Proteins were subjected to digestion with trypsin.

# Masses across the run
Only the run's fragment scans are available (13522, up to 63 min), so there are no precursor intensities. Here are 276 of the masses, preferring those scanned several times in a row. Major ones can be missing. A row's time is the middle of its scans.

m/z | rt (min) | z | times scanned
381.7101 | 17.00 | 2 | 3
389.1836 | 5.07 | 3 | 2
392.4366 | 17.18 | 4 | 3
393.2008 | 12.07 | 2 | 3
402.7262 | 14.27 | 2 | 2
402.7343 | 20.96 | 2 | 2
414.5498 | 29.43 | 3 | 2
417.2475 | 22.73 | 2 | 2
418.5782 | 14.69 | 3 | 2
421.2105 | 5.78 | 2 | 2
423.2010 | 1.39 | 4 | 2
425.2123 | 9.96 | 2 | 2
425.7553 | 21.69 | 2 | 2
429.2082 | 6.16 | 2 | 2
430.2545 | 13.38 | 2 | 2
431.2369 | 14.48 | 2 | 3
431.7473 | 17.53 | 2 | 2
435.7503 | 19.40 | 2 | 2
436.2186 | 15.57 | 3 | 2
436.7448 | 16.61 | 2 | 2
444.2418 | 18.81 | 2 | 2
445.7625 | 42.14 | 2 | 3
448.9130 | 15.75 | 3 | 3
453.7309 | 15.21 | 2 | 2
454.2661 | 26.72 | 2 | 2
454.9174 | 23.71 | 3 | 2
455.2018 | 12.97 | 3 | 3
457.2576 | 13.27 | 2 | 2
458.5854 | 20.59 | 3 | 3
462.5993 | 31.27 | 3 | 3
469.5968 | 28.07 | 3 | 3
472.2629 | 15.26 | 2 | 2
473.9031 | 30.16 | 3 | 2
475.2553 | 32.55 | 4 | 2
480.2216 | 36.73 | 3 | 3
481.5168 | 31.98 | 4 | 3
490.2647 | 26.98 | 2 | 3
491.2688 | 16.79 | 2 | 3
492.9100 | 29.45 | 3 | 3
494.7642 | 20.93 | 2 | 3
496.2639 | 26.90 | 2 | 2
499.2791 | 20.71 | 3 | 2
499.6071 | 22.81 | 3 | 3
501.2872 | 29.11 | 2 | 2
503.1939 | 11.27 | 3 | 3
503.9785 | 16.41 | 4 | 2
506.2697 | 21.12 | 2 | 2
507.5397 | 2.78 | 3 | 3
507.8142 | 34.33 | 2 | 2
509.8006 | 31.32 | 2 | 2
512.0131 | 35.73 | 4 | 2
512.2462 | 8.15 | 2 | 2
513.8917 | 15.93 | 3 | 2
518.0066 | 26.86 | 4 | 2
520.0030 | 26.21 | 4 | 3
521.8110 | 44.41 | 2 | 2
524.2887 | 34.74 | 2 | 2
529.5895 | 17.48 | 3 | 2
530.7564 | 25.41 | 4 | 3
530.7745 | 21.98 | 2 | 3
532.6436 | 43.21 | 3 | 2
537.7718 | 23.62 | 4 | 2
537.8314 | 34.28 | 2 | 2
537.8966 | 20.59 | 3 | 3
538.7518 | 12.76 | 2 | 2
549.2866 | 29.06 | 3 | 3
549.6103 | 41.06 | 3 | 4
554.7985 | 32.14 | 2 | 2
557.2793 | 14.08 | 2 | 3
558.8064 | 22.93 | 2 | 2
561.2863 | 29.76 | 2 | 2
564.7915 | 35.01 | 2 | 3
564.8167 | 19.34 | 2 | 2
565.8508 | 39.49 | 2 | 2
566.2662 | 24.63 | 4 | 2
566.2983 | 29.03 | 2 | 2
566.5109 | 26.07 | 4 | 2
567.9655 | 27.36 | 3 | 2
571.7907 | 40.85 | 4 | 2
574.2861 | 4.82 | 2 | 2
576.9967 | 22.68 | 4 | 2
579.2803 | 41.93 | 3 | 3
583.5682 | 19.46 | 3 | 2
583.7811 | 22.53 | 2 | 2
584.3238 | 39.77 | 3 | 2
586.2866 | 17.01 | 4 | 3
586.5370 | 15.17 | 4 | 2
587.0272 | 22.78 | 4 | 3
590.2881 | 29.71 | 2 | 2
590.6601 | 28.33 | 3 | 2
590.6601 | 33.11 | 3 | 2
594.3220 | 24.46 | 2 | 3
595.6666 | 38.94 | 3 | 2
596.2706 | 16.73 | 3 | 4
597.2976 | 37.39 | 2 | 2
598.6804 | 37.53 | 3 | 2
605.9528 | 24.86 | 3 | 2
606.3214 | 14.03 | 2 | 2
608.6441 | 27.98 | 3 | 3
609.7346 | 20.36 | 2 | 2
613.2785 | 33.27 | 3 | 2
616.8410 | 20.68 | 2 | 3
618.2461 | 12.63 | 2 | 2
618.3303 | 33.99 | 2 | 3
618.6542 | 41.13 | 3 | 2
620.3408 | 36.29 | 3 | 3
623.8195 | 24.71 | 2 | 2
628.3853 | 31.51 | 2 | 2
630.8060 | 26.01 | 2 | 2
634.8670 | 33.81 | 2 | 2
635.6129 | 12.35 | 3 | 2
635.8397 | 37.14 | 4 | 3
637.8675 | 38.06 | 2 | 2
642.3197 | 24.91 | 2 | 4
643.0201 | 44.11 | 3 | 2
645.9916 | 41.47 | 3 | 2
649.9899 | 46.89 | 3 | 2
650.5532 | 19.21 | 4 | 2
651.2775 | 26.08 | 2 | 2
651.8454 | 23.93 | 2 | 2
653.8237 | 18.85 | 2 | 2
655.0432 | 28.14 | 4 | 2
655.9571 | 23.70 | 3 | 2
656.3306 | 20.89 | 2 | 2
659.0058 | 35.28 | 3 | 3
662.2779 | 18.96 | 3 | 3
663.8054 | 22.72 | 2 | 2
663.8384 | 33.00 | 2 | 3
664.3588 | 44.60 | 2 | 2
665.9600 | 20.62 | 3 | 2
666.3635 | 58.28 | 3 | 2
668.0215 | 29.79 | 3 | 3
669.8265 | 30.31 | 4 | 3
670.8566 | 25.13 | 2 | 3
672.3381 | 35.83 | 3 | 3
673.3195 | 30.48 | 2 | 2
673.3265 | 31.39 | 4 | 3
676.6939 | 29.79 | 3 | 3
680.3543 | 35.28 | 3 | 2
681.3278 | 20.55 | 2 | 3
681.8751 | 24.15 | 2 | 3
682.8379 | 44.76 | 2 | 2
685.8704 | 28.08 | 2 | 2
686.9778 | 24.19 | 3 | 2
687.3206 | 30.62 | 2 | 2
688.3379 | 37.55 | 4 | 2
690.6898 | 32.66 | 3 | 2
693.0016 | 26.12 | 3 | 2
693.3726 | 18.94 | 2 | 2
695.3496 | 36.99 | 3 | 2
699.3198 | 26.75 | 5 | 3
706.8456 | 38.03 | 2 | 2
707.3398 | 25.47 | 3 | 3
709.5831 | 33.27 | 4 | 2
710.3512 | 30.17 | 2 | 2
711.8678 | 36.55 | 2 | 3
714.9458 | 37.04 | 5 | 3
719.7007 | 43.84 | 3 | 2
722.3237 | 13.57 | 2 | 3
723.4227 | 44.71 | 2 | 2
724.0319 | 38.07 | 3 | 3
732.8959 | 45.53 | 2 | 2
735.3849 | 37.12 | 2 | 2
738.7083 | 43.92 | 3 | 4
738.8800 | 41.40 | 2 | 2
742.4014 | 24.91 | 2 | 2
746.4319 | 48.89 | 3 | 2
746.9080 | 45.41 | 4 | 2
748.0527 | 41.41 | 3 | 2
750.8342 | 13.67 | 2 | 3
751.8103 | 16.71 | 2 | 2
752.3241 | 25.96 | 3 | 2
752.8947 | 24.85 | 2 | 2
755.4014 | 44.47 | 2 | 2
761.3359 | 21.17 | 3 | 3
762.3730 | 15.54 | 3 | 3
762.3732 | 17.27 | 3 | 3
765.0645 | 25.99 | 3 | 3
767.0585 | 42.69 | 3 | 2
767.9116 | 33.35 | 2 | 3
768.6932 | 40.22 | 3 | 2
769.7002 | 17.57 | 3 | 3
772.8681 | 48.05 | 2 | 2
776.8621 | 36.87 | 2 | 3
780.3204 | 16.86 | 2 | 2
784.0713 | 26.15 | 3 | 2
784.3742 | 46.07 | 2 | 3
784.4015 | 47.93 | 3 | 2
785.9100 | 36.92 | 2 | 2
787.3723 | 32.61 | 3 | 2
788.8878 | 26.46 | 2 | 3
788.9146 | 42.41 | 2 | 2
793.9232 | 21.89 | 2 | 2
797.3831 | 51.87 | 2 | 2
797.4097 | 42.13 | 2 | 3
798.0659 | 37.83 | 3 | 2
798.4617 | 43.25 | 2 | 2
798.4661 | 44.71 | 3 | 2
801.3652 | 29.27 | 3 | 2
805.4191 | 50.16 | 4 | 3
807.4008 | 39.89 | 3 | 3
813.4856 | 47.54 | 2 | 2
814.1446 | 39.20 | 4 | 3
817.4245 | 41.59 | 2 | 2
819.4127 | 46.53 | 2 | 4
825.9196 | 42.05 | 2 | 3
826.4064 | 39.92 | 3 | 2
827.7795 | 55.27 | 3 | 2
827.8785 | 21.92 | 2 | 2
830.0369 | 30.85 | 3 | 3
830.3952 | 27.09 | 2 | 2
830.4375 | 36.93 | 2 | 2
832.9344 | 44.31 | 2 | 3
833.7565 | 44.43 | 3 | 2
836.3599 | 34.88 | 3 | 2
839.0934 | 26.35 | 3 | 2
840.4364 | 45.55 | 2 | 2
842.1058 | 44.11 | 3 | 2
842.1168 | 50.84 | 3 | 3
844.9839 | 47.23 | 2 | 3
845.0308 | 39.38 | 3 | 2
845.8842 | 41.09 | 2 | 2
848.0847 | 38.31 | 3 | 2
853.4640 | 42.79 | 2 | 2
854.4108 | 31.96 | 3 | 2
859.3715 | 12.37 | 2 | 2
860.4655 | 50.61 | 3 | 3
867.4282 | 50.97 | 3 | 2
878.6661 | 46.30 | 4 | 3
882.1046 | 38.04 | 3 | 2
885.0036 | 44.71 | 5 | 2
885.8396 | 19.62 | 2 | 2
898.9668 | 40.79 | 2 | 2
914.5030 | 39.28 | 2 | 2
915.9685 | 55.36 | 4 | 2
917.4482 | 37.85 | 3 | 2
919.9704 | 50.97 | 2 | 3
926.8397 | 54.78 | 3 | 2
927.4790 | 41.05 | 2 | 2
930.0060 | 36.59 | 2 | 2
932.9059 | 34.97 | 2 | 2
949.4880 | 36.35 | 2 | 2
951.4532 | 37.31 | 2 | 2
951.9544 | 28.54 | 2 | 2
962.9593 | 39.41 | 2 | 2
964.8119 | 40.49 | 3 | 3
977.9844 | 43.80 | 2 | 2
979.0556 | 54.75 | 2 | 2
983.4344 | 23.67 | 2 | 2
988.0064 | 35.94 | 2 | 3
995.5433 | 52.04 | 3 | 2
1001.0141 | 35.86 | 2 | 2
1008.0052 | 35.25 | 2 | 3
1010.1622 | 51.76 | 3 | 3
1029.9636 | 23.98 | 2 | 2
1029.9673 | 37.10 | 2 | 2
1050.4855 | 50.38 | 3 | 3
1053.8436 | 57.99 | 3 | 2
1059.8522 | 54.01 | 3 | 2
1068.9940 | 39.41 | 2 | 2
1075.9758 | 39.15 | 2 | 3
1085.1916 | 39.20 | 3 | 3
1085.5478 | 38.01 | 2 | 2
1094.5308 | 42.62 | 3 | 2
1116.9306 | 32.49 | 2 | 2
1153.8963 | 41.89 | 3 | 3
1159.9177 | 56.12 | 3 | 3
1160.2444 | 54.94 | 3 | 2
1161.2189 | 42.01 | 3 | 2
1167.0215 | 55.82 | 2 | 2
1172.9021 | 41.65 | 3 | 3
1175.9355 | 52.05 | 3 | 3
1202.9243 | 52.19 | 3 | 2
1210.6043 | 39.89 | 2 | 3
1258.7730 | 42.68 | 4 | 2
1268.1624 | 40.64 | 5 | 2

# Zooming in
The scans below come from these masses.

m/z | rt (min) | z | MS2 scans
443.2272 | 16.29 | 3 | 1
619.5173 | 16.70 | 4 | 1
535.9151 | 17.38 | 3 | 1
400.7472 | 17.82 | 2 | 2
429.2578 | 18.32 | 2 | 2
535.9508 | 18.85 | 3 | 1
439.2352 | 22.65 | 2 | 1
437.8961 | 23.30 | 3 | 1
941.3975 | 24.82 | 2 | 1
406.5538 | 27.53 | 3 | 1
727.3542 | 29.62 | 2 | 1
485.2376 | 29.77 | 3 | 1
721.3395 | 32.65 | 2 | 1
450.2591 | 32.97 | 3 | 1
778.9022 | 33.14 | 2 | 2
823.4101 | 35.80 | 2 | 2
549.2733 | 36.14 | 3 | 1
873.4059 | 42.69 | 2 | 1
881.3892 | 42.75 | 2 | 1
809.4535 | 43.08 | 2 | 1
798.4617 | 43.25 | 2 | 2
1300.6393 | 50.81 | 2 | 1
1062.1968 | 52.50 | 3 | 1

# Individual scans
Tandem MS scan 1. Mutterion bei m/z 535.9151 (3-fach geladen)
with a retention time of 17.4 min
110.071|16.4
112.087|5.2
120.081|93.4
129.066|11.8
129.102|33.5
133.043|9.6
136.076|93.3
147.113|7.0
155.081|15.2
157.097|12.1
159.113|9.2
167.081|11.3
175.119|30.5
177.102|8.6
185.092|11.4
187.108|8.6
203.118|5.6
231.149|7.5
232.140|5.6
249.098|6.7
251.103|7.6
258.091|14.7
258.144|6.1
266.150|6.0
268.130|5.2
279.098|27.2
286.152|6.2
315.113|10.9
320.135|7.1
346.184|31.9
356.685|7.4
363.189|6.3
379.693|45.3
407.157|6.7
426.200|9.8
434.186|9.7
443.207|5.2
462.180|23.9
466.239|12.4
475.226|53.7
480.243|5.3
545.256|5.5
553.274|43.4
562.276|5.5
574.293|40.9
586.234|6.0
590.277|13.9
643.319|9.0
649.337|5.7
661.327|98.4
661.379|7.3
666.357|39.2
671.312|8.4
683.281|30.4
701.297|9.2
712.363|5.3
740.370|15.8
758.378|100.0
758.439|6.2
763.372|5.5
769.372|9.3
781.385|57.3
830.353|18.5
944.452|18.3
Fragment matches: y1 = 175.12; y2 = 232.14; y3 = 346.18; y4 = 475.23; y5 = 574.29; y6 = 661.33; y7 = 758.38; y7(2+) = 379.69; b6 = 701.30; y6-H2O = 643.32; y7-H2O = 740.37; y9-H2O = 944.45; b3-H2O(2+) = 185.09; b6-H2O = 683.28; b7-H2O = 830.35; internal SV-CO = 159.11; internal SV = 187.11; internal PC(+57.02) = 258.09; internal EK = 258.14; internal PC(+57.02)G = 315.11; internal KPC(+57.02)G = 443.21; internal PC(+57.02)GF = 462.18; imm. R-NH3 = 112.09; imm. F = 120.08; imm. C(cam) = 133.04
Suggested sequence: EEKPC(+57.02)GFPSVENGR (0.99)

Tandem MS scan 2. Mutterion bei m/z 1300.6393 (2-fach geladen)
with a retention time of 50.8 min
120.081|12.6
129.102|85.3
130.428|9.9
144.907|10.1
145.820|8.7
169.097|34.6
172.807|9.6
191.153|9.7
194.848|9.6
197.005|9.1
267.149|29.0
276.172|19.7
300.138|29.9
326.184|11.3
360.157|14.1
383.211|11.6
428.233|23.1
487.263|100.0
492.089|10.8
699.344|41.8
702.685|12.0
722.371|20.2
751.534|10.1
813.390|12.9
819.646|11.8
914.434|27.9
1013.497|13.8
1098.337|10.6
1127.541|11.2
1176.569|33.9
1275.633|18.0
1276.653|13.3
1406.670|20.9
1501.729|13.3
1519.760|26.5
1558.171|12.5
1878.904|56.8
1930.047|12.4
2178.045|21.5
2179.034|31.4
Fragment matches: y5 = 487.26; y7 = 699.34; y8 = 813.39; y9 = 914.43; y10 = 1013.50; y11 = 1176.57; y12 = 1275.63; y13 = 1406.67; y14 = 1519.76; y17 = 1878.90; y20 = 2178.05; b6 = 722.37; y3-NH3 = 326.18; a2 = 267.15; internal PA = 169.10; internal FK = 276.17; internal PAM = 300.14; internal PFD = 360.16; internal KPAM = 428.23; imm. F = 120.08; y20 isotope = 2179.03
Suggested sequence: FFKPAMPFDLMVYVTNPDGSPAR (0.98)

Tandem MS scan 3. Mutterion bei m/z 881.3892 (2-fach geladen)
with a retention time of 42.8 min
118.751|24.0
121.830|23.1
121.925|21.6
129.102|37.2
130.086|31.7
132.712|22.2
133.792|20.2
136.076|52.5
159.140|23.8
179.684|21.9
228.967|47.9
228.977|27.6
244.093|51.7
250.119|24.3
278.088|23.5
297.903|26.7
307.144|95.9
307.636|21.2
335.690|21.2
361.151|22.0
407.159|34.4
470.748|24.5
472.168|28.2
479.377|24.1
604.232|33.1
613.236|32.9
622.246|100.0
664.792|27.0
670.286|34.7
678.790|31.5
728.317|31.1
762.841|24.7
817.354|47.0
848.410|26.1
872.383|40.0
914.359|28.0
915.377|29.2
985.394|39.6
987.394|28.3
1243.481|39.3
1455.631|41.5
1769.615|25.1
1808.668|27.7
Fragment matches: none made
Suggested sequence: no reliable match

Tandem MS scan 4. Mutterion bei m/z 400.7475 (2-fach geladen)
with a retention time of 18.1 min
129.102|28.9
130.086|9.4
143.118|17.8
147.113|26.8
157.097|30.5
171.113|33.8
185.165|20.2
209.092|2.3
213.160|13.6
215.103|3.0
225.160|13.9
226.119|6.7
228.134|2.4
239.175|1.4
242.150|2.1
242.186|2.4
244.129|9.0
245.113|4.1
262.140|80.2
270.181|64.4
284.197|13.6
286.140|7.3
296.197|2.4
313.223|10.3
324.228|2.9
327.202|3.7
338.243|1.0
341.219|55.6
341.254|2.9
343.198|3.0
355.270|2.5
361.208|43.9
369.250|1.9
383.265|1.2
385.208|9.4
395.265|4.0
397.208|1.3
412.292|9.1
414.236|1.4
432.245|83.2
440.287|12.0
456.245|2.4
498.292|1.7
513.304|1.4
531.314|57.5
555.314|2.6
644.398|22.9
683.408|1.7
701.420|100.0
Fragment matches: y1 = 147.11; y2 = 262.14; y3 = 361.21; y4 = 432.25; y5 = 531.31; y6 = 644.40; y7 = 701.42; b2 = 157.10; b3 = 270.18; b4 = 369.25; b5 = 440.29; y1-NH3 = 130.09; y2-H2O = 244.13; y2-NH3 = 245.11; y3-H2O = 343.20; y4-H2O = 414.24; y5-H2O = 513.30; y7-H2O = 683.41; a2 = 129.10; a3 = 242.19; a4 = 341.25; a5 = 412.29; internal GL-CO = 143.12; internal GL = 171.11; internal LV-CO = 185.17; internal LV = 213.16; internal VD = 215.10; internal LVA = 284.20; internal AVD = 286.14; internal GLVA = 341.22; internal LVAV = 383.27; internal VAVD = 385.21
Suggested sequence: VGLVAVDK (0.95)

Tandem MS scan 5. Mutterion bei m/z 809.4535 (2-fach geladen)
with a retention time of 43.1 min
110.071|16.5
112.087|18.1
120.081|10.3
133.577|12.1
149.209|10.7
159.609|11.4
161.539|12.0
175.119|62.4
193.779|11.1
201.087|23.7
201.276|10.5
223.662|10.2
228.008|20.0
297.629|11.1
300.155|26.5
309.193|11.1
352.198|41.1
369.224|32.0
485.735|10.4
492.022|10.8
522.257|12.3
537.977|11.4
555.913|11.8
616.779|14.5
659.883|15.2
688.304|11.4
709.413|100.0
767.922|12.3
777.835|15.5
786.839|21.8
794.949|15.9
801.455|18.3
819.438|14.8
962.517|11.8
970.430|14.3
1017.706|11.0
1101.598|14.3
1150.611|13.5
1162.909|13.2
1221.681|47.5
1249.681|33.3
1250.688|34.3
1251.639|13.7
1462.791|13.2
Fragment matches: none made
Suggested sequence: unidentified

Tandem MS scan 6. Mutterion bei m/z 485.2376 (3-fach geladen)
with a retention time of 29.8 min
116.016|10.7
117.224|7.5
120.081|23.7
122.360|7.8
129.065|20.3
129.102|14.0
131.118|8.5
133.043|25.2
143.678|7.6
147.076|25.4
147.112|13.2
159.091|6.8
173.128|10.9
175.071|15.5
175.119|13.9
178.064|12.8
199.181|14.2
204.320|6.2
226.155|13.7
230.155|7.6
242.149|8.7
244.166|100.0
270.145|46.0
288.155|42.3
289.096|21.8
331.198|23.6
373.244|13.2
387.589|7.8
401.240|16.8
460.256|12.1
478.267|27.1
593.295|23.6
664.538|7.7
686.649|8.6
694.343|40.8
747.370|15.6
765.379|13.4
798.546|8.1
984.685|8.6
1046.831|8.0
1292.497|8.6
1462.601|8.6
Fragment matches: y1 = 147.11; y2 = 244.17; y3 = 331.20; y4 = 478.27; y5 = 593.30; y6 = 694.34; y7 = 765.38; b2 = 175.07; b3 = 288.16; b4 = 401.24; y1-H2O = 129.10; y2-H2O = 226.16; y4-H2O = 460.26; y7-H2O = 747.37; b3-H2O = 270.15; a2 = 147.08; a4 = 373.24; internal C(+57.02)Q = 289.10; imm. F = 120.08; imm. C(cam) = 133.04
Suggested sequence: SSLIC(+57.02)QATDFSPK (0.99)

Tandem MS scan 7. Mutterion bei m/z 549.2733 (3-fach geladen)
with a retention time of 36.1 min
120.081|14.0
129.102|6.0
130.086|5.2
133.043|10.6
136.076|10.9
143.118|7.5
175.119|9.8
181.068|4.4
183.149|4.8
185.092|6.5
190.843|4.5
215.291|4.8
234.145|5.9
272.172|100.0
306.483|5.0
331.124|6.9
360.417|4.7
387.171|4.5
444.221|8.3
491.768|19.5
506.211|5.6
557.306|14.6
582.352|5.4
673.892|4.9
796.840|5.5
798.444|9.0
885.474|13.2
Fragment matches: y1 = 175.12; y2 = 272.17; y4 = 444.22; y5 = 557.31; y8 = 798.44; internal SEN = 331.12; imm. C(cam) = 133.04
Suggested sequence: ISENMLC(+57.02)AGILGDPR (0.90)

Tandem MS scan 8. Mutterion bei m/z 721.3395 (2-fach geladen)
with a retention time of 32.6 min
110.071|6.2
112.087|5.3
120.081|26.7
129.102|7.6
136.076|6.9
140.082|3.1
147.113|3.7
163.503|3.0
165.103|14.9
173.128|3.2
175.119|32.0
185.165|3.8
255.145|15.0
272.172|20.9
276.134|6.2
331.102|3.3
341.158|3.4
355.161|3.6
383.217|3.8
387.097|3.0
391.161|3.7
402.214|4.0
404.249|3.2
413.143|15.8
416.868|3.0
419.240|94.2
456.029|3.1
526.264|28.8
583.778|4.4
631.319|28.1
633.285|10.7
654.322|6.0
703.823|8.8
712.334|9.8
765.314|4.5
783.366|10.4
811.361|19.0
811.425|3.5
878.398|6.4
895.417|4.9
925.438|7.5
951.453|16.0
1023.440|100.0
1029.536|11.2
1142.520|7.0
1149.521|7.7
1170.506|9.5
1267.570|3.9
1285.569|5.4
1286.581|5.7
Fragment matches: y1 = 175.12; y2 = 272.17; y3 = 419.24; y5 = 631.32; y9 = 1029.54; y10(2+) = 583.78; b2 = 276.13; b3 = 413.14; b7 = 811.36; b9 = 1023.44; b10 = 1170.51; b11 = 1267.57; y2-NH3 = 255.15; y3-NH3 = 402.21; y10-NH3 = 1149.52; a7 = 783.37; a10 = 1142.52; prec-H2O(2+) = 712.33; imm. R-NH3 = 112.09; imm. F = 120.08
Suggested sequence: FQDGVLEPDFPR and a sodium ion in place of a proton (+21.982 Da), position not fixed by the fragments (0.90)

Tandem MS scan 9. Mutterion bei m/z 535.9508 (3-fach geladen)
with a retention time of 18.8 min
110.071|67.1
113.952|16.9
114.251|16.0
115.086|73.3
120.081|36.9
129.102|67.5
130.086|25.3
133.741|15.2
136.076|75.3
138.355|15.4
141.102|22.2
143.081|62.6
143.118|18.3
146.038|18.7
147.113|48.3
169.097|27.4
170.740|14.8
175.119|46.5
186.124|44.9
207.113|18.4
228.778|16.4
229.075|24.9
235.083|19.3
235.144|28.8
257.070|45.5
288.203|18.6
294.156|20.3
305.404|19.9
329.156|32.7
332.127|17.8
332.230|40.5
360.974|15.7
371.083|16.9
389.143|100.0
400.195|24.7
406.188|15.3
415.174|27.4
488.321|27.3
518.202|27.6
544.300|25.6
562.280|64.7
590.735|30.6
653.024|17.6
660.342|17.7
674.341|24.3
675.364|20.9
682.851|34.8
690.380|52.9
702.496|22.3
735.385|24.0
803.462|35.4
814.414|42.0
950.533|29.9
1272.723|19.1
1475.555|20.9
Fragment matches: y1 = 147.11; y2 = 332.23; y4 = 488.32; y6 = 690.38; y7 = 803.46; y8 = 950.53; y9(2+) = 544.30; y11(2+) = 682.85; b2 = 143.08; y1-H2O = 129.10; y1-NH3 = 130.09; y11-NH3(2+) = 674.34; a2 = 115.09; internal YNH = 415.17; imm. H = 110.07; imm. F = 120.08; imm. Y = 136.08
Suggested sequence: AAVYNHFISDGVK(+57.02)K (0.90)

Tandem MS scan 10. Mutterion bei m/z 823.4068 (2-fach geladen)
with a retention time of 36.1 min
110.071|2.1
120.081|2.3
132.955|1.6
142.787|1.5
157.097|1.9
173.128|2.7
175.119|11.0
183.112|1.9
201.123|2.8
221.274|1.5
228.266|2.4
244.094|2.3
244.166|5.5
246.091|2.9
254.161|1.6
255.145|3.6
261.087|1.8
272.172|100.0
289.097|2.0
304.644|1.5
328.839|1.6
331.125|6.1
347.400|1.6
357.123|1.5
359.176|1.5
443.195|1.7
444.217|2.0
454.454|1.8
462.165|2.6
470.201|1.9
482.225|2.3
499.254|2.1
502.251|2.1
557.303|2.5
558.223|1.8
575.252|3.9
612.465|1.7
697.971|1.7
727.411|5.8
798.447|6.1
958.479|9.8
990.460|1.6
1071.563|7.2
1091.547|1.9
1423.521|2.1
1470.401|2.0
Same neutral mass as scan 7, in a different charge state and at about the same time. The peaks in common include that scan's y1, y2, y5 and y8.
Fragment matches: y1 = 175.12; y2 = 272.17; y5 = 557.30; y7 = 727.41; y8 = 798.45; y9 = 958.48; y10 = 1071.56; b2 = 201.12; b5 = 575.25; y2-H2O = 254.16; y2-NH3 = 255.15; b2-H2O = 183.11; b5-NH3 = 558.22; a2 = 173.13; internal EN = 244.09; internal NM = 246.09; internal C(+57.02)AG = 289.10; internal SEN = 331.13; internal NML = 359.18; internal SENM = 462.17
Suggested sequence: ISENMLC(+57.02)AGILGDPR (0.99)

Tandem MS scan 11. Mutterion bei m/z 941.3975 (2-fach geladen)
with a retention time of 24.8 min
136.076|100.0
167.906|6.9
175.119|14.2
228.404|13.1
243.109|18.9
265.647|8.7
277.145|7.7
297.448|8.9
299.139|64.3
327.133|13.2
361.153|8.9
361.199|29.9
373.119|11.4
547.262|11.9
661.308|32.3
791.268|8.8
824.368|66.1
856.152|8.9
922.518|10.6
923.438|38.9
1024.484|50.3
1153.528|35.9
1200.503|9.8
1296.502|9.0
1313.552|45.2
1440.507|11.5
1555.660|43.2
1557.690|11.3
Fragment matches: y1 = 175.12; y2 = 361.20; y4 = 547.26; y5 = 661.31; y6 = 824.37; y7 = 923.44; y8 = 1024.48; y9 = 1153.53; y10 = 1313.55; y13 = 1555.66; b2 = 327.13; a2 = 299.14; internal GGQ = 243.11; imm. Y = 136.08
Suggested sequence: YYGGQC(+57.02)ETVYNGEWR (0.99)

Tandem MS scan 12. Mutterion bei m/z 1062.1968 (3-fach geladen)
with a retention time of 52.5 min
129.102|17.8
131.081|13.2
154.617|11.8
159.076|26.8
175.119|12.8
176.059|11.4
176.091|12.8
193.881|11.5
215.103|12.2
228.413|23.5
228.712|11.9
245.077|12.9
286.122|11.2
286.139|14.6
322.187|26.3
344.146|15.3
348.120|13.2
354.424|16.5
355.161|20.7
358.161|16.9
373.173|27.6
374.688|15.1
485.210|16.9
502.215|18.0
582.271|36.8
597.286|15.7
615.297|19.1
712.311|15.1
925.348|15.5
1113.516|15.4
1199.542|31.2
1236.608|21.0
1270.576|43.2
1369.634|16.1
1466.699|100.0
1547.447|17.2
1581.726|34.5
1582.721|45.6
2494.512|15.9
Fragment matches: y1 = 175.12; y2 = 322.19; y4 = 582.27; y10 = 1199.54; y11 = 1270.58; y12 = 1369.63; y13 = 1466.70; y14 = 1581.73; b2 = 159.08; b4 = 373.17; b5 = 502.22; b6 = 615.30; b4-H2O = 355.16; b6-H2O = 597.29; a2 = 131.08; internal VD = 215.10; internal DE = 245.08; internal AVD = 286.14; internal VDE = 344.15; internal DEL = 358.16; y14 isotope = 1582.72
Suggested sequence: SAVDELVGIDYSLLKDPVASTSNLDMEFR (0.90)

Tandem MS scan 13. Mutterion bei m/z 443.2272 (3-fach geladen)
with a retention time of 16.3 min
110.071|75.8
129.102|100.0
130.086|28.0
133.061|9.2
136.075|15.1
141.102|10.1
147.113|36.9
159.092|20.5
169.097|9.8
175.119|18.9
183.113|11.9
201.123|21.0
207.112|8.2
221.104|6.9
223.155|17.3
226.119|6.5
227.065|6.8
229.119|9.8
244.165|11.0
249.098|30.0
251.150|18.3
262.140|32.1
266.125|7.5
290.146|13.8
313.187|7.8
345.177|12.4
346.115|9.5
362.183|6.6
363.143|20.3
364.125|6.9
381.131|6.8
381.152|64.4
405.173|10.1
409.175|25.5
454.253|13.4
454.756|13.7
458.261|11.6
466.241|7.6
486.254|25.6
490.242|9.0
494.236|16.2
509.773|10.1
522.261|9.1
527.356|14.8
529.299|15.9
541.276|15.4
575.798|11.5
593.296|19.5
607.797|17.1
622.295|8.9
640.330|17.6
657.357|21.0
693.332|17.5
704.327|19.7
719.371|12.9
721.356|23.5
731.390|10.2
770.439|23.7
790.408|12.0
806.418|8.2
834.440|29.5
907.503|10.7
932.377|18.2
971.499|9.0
Fragment matches: y1 = 147.11; y2 = 262.14; y3 = 409.18; y4 = 522.26; y5 = 593.30; y6 = 721.36; y7 = 834.44; y8 = 971.50; y8(2+) = 486.25; y10(2+) = 607.80; b2 = 229.12; b4 = 494.24; b7 = 806.42; y1-H2O = 129.10; y1-NH3 = 130.09; y3-CH4SO = 345.18; y4-CH4SO = 458.26; y5-CH4SO = 529.30; y6-CH4SO = 657.36; y6-NH3 = 704.33; y7-CH4SO = 770.44; y8-CH4SO = 907.50; y8-CH4SO(2+) = 454.25; y9-H2O(2+) = 541.28; y10-CH4SO(2+) = 575.80; a2 = 201.12; a4 = 466.24; internal IQA = 313.19; internal DQH = 381.15; imm. H = 110.07; y8-CH4SO(2+) isotope = 454.76
Suggested sequence: IDQHIQALM(+15.99)DK (0.99)

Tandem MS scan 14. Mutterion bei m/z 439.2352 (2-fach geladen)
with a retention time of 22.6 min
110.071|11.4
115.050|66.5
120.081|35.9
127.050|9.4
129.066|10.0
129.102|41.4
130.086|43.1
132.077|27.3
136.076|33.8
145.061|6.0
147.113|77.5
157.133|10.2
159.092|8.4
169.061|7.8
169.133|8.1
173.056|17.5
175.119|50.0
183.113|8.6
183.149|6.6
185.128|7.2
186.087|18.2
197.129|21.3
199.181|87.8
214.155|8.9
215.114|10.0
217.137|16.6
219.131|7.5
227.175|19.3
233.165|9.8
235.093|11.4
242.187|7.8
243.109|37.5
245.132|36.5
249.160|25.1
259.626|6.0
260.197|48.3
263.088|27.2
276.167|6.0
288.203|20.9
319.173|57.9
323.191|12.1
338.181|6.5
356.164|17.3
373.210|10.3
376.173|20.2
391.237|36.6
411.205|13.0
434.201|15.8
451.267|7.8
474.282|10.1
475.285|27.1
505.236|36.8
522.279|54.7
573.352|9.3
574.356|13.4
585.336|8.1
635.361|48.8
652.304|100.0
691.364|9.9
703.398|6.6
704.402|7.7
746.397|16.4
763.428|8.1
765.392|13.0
Fragment matches: y1 = 147.11; y2 = 260.20; y3 = 391.24; y4 = 522.28; y5 = 635.36; y6 = 763.43; b2 = 115.05; b3 = 243.11; y1-H2O = 129.10; y1-NH3 = 130.09; y2-H2O = 242.19; y6-NH3 = 746.40; b4-H2O = 338.18; a3 = 215.11; internal IMM = 376.17
Suggested sequence: GGQIMMLK (0.99)

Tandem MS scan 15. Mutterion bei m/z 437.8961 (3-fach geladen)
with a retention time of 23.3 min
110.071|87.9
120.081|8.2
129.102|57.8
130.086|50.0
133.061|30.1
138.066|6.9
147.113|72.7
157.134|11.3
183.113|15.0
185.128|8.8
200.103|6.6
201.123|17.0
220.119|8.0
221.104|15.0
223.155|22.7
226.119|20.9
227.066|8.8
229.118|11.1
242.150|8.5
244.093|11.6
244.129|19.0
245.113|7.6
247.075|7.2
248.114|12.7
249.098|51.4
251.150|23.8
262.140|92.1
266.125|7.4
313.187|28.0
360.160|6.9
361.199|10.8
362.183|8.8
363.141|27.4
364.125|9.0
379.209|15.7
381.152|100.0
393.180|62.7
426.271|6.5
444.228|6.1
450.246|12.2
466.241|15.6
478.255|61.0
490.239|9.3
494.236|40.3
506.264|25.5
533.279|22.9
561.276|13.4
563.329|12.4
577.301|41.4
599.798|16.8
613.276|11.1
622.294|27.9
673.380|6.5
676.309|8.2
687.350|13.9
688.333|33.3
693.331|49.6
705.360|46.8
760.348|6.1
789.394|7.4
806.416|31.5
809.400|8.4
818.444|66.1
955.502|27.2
Compared with scan 13, this peptide measures about 15.99 Da lighter. Recurring here: scan 13's b2, b4, b7, y1 and y2. Moved by the same mass: scan 13's y3 to 393.18, y4 to 506.26, y5 to 577.30, y6 to 705.36, y7 to 818.44.
Fragment matches: y1 = 147.11; y2 = 262.14; y3 = 393.18; y4 = 506.26; y5 = 577.30; y6 = 705.36; y7 = 818.44; y8 = 955.50; y8(2+) = 478.26; y10(2+) = 599.80; b2 = 229.12; b4 = 494.24; b7 = 806.42; y1-H2O = 129.10; y1-NH3 = 130.09; y2-H2O = 244.13; y2-NH3 = 245.11; y6-H2O = 687.35; y6-NH3 = 688.33; y9-H2O(2+) = 533.28; b7-NH3 = 789.39; a2 = 201.12; a4 = 466.24; internal AL-CO = 157.13; internal AL = 185.13; internal QA = 200.10; internal HI-CO = 223.16; internal IQ = 242.15; internal DQ = 244.09; internal MD = 247.08; internal HI = 251.15; internal QH = 266.13; internal IQA = 313.19; internal LMD = 360.16; internal QHI = 379.21; internal DQH = 381.15; internal IQAL = 426.27; internal QALM = 444.23; internal HIQA = 450.25; imm. H = 110.07
Suggested sequence: IDQHIQALMDK (0.99)

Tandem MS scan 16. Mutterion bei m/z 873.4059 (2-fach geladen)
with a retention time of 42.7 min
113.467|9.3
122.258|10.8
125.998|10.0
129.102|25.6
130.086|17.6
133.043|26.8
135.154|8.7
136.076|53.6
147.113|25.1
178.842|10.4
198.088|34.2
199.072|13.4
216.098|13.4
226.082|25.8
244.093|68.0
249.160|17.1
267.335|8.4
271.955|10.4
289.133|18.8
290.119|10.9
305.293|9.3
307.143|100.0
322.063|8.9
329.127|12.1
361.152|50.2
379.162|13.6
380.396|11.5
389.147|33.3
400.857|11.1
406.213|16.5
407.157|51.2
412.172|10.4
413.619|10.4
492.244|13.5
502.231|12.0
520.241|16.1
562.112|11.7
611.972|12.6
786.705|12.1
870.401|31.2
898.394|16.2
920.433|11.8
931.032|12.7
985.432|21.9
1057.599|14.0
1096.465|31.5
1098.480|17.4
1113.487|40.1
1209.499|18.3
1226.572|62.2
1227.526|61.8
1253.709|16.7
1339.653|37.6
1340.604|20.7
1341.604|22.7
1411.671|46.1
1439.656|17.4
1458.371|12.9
Fragment matches: y1 = 147.11; y2 = 307.14; y3 = 406.21; y7 = 870.40; y8 = 985.43; y9 = 1113.49; y10 = 1226.57; y11 = 1339.65; b2 = 244.09; b3 = 407.16; b4 = 520.24; b9 = 1098.48; b10 = 1227.53; b11 = 1340.60; b12 = 1439.66; y1-H2O = 129.10; y1-NH3 = 130.09; y2-H2O = 289.13; y2-NH3 = 290.12; y9-NH3 = 1096.47; b2-H2O = 226.08; b3-H2O = 389.15; b4-H2O = 502.23; b10-H2O = 1209.50; a2 = 216.10; a3 = 379.16; a4 = 492.24; a12 = 1411.67; imm. C(cam) = 133.04; imm. Y = 136.08; b11 isotope = 1341.60
Suggested sequence: ENYLIQDAEEIVC(+57.02)K, carrying a sodium ion in place of a proton (+21.982 Da) at an undetermined site (0.90)

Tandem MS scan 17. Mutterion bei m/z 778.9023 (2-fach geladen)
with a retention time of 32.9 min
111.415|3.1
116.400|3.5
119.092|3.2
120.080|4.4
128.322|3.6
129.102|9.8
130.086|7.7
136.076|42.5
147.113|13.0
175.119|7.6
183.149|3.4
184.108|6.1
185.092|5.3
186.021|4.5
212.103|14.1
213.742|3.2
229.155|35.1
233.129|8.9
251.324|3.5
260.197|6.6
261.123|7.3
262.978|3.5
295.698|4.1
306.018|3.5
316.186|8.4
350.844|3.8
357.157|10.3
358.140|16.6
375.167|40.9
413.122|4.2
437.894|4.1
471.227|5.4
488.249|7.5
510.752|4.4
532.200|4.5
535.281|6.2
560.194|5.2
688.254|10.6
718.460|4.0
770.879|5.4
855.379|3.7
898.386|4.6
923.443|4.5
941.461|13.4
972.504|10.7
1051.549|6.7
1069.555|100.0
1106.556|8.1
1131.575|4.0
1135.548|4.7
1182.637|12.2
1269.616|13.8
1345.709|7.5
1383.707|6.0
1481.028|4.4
Fragment matches: y1 = 147.11; y2 = 260.20; y8 = 972.50; y9 = 1069.56; y9(2+) = 535.28; y10 = 1182.64; y11 = 1345.71; b2 = 212.10; b3 = 375.17; b4 = 488.25; y1-H2O = 129.10; y1-NH3 = 130.09; y9-H2O = 1051.55; b3-H2O = 357.16; b3-NH3 = 358.14; b4-NH3 = 471.23; a2 = 184.11; internal PY-CO = 233.13; internal PY = 261.12; imm. Y = 136.08
Suggested sequence: NPYLPPETVTYLK and a sodium ion in place of a proton (+21.982 Da), position not fixed by the fragments (0.90)

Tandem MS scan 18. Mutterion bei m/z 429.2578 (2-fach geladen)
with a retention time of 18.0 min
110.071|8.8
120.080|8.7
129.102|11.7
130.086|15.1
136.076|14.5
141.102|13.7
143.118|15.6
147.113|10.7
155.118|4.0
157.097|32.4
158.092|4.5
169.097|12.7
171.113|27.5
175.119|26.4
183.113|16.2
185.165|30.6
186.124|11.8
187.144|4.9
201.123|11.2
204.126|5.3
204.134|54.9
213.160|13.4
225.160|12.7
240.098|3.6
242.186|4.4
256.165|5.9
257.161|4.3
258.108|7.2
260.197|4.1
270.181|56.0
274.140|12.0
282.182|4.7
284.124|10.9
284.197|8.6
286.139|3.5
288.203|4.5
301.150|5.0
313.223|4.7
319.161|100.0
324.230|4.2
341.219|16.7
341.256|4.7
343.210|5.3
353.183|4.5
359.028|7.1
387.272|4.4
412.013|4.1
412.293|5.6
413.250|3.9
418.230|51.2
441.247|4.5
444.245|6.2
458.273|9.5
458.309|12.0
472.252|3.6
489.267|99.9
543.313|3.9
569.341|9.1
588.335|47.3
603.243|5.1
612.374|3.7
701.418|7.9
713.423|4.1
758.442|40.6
Relative to scan 4, this peptide measures about 57.02 Da heavier. Recurring here: that scan's b2, b3 and y1. Shifted by that mass: that scan's y2 to 319.16, y3 to 418.23, y4 to 489.27, y5 to 588.34, y6 to 701.42.
Fragment matches: y1 = 147.11; y2 = 319.16; y3 = 418.23; y4 = 489.27; y5 = 588.34; y6 = 701.42; y7 = 758.44; b2 = 157.10; b3 = 270.18; y1-NH3 = 130.09; y2-H2O = 301.15; a2 = 129.10; a3 = 242.19; internal GL-CO = 143.12; internal GL = 171.11; internal LV-CO = 185.17; internal LV = 213.16; internal LVA = 284.20; internal GLVA = 341.22
Suggested sequence: VGLVAVD(+57.02)K (0.70) or anything else (0.30)

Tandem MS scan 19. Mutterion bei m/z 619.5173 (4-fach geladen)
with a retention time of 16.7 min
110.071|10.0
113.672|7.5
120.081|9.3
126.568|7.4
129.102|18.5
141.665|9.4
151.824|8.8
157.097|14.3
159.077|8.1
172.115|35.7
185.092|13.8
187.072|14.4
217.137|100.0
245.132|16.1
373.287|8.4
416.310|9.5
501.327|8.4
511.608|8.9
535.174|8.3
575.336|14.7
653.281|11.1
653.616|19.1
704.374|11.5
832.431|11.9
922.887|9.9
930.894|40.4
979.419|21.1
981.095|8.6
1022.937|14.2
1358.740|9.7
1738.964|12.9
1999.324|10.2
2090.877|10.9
Fragment matches: y6 = 704.37; y8 = 832.43; y16(2+) = 930.89; y17(2+) = 979.42; y17(3+) = 653.28; y18(2+) = 1022.94; b2 = 245.13; y1-H2O = 129.10; a2 = 217.14; internal SP-CO = 157.10; internal AD-CO = 159.08; internal SP = 185.09; internal AD = 187.07; imm. H = 110.07; y17(3+) isotope = 653.62
Suggested sequence: MLADSPPQDH(+57.02)SC(+57.02)C(+57.02)SGALYHGSK (0.25) or MLADSPPQD(+57.02)HSC(+57.02)C(+57.02)SGALYHGSK (0.10) or anything else (0.65)
Same sequence; the site is what is uncertain.

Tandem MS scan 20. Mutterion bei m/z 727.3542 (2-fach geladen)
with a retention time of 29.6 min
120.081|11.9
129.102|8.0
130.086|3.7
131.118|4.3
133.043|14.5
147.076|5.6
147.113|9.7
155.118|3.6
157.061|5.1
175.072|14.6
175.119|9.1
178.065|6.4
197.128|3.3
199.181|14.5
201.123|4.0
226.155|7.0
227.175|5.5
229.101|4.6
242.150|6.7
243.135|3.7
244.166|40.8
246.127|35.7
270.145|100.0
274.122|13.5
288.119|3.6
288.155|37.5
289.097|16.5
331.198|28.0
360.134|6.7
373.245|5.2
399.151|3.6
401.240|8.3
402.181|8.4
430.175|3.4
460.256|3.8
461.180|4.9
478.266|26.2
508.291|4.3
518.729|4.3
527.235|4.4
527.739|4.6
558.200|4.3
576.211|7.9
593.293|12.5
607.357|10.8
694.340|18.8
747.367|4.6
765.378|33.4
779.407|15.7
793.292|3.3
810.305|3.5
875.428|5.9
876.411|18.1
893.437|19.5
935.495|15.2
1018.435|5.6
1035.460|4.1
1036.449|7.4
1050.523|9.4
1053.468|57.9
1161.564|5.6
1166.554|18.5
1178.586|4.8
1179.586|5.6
The same neutral mass as scan 6, at another charge and at about the same time. Shared peaks include scan 6's b4, y1, y2, y3, y4, y5, y6 and y7.
Fragment matches: y1 = 147.11; y2 = 244.17; y3 = 331.20; y4 = 478.27; y5 = 593.29; y6 = 694.34; y7 = 765.38; y8 = 893.44; y9 = 1053.47; y9(2+) = 527.24; y10 = 1166.55; b2 = 175.07; b3 = 288.16; b4 = 401.24; y1-H2O = 129.10; y1-NH3 = 130.09; y2-H2O = 226.16; y4-H2O = 460.26; y7-H2O = 747.37; y8-H2O = 875.43; y8-NH3 = 876.41; y9-H2O = 1035.46; y9-NH3 = 1036.45; y9-NH3(2+) = 518.73; b2-H2O = 157.06; b3-H2O = 270.15; a2 = 147.08; a4 = 373.25; internal LI-CO = 199.18; internal SL = 201.12; internal LI = 227.18; internal IC(+57.02)-CO = 246.13; internal IC(+57.02) = 274.12; internal ATD = 288.12; internal C(+57.02)Q = 289.10; internal C(+57.02)QA = 360.13; internal IC(+57.02)Q = 402.18; internal C(+57.02)QAT = 461.18; imm. F = 120.08; imm. C(cam) = 133.04; y9(2+) isotope = 527.74
Suggested sequence: SSLIC(+57.02)QATDFSPK (0.99)

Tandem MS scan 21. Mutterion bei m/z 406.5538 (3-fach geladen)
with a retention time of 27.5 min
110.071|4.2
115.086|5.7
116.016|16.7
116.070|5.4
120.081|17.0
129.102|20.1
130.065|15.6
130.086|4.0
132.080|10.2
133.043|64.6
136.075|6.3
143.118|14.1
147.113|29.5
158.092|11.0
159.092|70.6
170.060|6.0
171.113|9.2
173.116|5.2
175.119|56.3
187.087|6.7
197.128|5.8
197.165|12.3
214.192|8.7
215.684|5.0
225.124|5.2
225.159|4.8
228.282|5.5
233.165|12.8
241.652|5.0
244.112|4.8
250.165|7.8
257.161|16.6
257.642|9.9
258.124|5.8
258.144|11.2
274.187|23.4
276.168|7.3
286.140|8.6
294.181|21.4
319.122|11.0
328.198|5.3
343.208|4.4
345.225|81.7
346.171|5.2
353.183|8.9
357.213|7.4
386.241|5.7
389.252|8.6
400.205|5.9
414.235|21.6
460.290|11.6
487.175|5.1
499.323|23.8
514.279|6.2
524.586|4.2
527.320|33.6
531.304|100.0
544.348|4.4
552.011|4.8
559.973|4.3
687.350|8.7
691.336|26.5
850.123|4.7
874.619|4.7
Fragment matches: y1 = 175.12; y2 = 274.19; y3 = 345.23; y3(2+) = 173.12; y4 = 531.30; y5 = 691.34; y5(2+) = 346.17; b3 = 357.21; b4 = 414.24; b5 = 527.32; b6 = 687.35; y1-NH3 = 158.09; y2-NH3 = 257.16; y3-NH3 = 328.20; y4-NH3 = 514.28; y4-NH3(2+) = 257.64; b2-NH3 = 225.16; a2 = 214.19; a4 = 386.24; a5 = 499.32; internal GI-CO = 143.12; internal GI = 171.11; internal WA = 258.12; internal LDG = 286.14; imm. C(cam) = 133.04; imm. W = 159.09
Suggested sequence: KLDGIC(+57.02)WAVR (0.99)

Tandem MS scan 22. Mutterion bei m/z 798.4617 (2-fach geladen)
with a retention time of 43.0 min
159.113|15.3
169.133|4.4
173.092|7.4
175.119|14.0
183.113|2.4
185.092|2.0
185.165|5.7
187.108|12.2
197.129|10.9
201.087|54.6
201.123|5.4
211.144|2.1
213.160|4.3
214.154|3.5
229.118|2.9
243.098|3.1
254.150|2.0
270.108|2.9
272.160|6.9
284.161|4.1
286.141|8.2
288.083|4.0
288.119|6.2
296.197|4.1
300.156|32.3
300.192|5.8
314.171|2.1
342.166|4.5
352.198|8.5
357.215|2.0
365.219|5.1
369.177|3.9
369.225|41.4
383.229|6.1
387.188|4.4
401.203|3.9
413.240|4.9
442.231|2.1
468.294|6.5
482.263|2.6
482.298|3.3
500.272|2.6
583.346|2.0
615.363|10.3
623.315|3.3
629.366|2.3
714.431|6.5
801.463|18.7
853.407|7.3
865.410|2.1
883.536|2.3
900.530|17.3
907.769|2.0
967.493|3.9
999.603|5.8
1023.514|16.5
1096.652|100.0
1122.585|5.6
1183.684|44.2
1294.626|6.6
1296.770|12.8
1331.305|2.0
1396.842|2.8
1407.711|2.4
Fragment matches: y1 = 175.12; y3 = 369.23; y4 = 468.29; y5 = 615.36; y6 = 714.43; y7 = 801.46; y8 = 900.53; y9 = 999.60; y10 = 1096.65; y11 = 1183.68; y12 = 1296.77; b2 = 201.09; b3 = 300.16; b4 = 413.24; b5 = 500.27; y3-NH3 = 352.20; y11-H2O(2+) = 583.35; b5-H2O = 482.26; a2 = 173.09; a3 = 272.16; internal PV-CO = 169.13; internal LS-H2O = 183.11; internal SP = 185.09; internal VL-CO = 185.17; internal PV = 197.13; internal LS = 201.12; internal VL = 213.16; internal EV = 229.12; internal SPV = 284.16; internal PVV = 296.20; internal SPVV = 383.23; internal PVVSV = 482.30; internal PVVSVF = 629.37
Suggested sequence: AEVLSPVVSVFVPPR (0.99)
Probably co-isolated: SVLGDVGITEVFSDR, 2+, precursor 797.41. Ions: b2 = 187.11; b3 = 300.19; b4 = 357.22; y5 = 623.32; y7 = 853.41; y9 = 1023.51; y10 = 1122.59; y12 = 1294.63; y13 = 1407.71

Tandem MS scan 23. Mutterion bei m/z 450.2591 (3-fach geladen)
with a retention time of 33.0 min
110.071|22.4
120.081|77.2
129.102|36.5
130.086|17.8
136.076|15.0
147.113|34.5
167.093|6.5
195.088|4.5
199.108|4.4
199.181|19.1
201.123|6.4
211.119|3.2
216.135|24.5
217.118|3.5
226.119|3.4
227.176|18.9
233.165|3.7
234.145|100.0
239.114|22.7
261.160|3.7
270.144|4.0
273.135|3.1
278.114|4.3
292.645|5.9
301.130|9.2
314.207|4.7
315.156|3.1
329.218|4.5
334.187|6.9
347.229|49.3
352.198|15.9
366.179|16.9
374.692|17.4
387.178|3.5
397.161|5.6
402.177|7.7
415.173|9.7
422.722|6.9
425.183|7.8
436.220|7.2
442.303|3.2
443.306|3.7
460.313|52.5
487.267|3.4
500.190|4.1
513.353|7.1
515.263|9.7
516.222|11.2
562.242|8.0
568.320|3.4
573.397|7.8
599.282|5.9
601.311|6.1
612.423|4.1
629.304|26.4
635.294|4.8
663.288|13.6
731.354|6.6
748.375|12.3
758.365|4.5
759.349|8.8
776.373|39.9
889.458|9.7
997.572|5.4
Fragment matches: y1 = 147.11; y2 = 234.15; y3 = 347.23; y4 = 460.31; y5 = 573.40; y8 = 997.57; b3 = 352.20; b4 = 515.26; b5 = 629.30; b5(2+) = 315.16; b6 = 776.37; b7 = 889.46; y1-H2O = 129.10; y1-NH3 = 130.09; y2-H2O = 216.14; y2-NH3 = 217.12; y3-H2O = 329.22; y4-H2O = 442.30; b3-H2O = 334.19; b6-H2O = 758.37; b6-NH3 = 759.35; a4 = 487.27; a5 = 601.31; a6 = 748.38; internal LI-CO = 199.18; internal LS = 201.12; internal TH-CO = 211.12; internal LI = 227.18; internal FL-CO = 233.17; internal TH = 239.11; internal FL = 261.16; internal HY-CO = 273.14; internal YN = 278.11; internal HY = 301.13; internal ILS = 314.21; internal THY = 402.18; internal HYN = 415.17; internal YNF = 425.18; internal THYN = 516.22; internal HYNF = 562.24; imm. H = 110.07; imm. F = 120.08; imm. Y = 136.08
Suggested sequence: ITHYNFLILSK (0.99)

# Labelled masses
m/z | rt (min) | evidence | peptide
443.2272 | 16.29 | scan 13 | IDQHIQALM(+15.99)DK
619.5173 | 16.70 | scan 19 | MLADSPPQDH(+57.02)SC(+57.02)C(+57.02)SGALYHGSK (only a guess)
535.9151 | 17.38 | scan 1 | EEKPC(+57.02)GFPSVENGR
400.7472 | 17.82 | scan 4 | VGLVAVDK
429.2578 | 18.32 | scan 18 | VGLVAVD(+57.02)K (uncertain)
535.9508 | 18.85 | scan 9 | AAVYNHFISDGVK(+57.02)K
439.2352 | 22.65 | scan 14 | GGQIMMLK
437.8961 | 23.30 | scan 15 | IDQHIQALMDK
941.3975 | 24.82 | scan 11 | YYGGQC(+57.02)ETVYNGEWR
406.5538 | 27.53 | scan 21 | KLDGIC(+57.02)WAVR
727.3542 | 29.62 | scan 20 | SSLIC(+57.02)QATDFSPK
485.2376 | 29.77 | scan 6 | SSLIC(+57.02)QATDFSPK
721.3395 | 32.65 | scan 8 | FQDGVLEPDFPR, carrying a sodium ion in place of a proton (+21.982 Da) at an undetermined site
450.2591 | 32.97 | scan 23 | ITHYNFLILSK
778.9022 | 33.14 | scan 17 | NPYLPPETVTYLK and a sodium ion in place of a proton (+21.982 Da), position not fixed by the fragments
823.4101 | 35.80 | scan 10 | ISENMLC(+57.02)AGILGDPR
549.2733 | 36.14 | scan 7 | ISENMLC(+57.02)AGILGDPR
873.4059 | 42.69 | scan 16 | ENYLIQDAEEIVC(+57.02)K plus a sodium ion in place of a proton (+21.982 Da), site not determined
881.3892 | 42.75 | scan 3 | unknown
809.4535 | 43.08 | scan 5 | unknown
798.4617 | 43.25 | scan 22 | AEVLSPVVSVFVPPR
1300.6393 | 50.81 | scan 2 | FFKPAMPFDLMVYVTNPDGSPAR
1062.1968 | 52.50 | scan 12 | SAVDELVGIDYSLLKDPVASTSNLDMEFR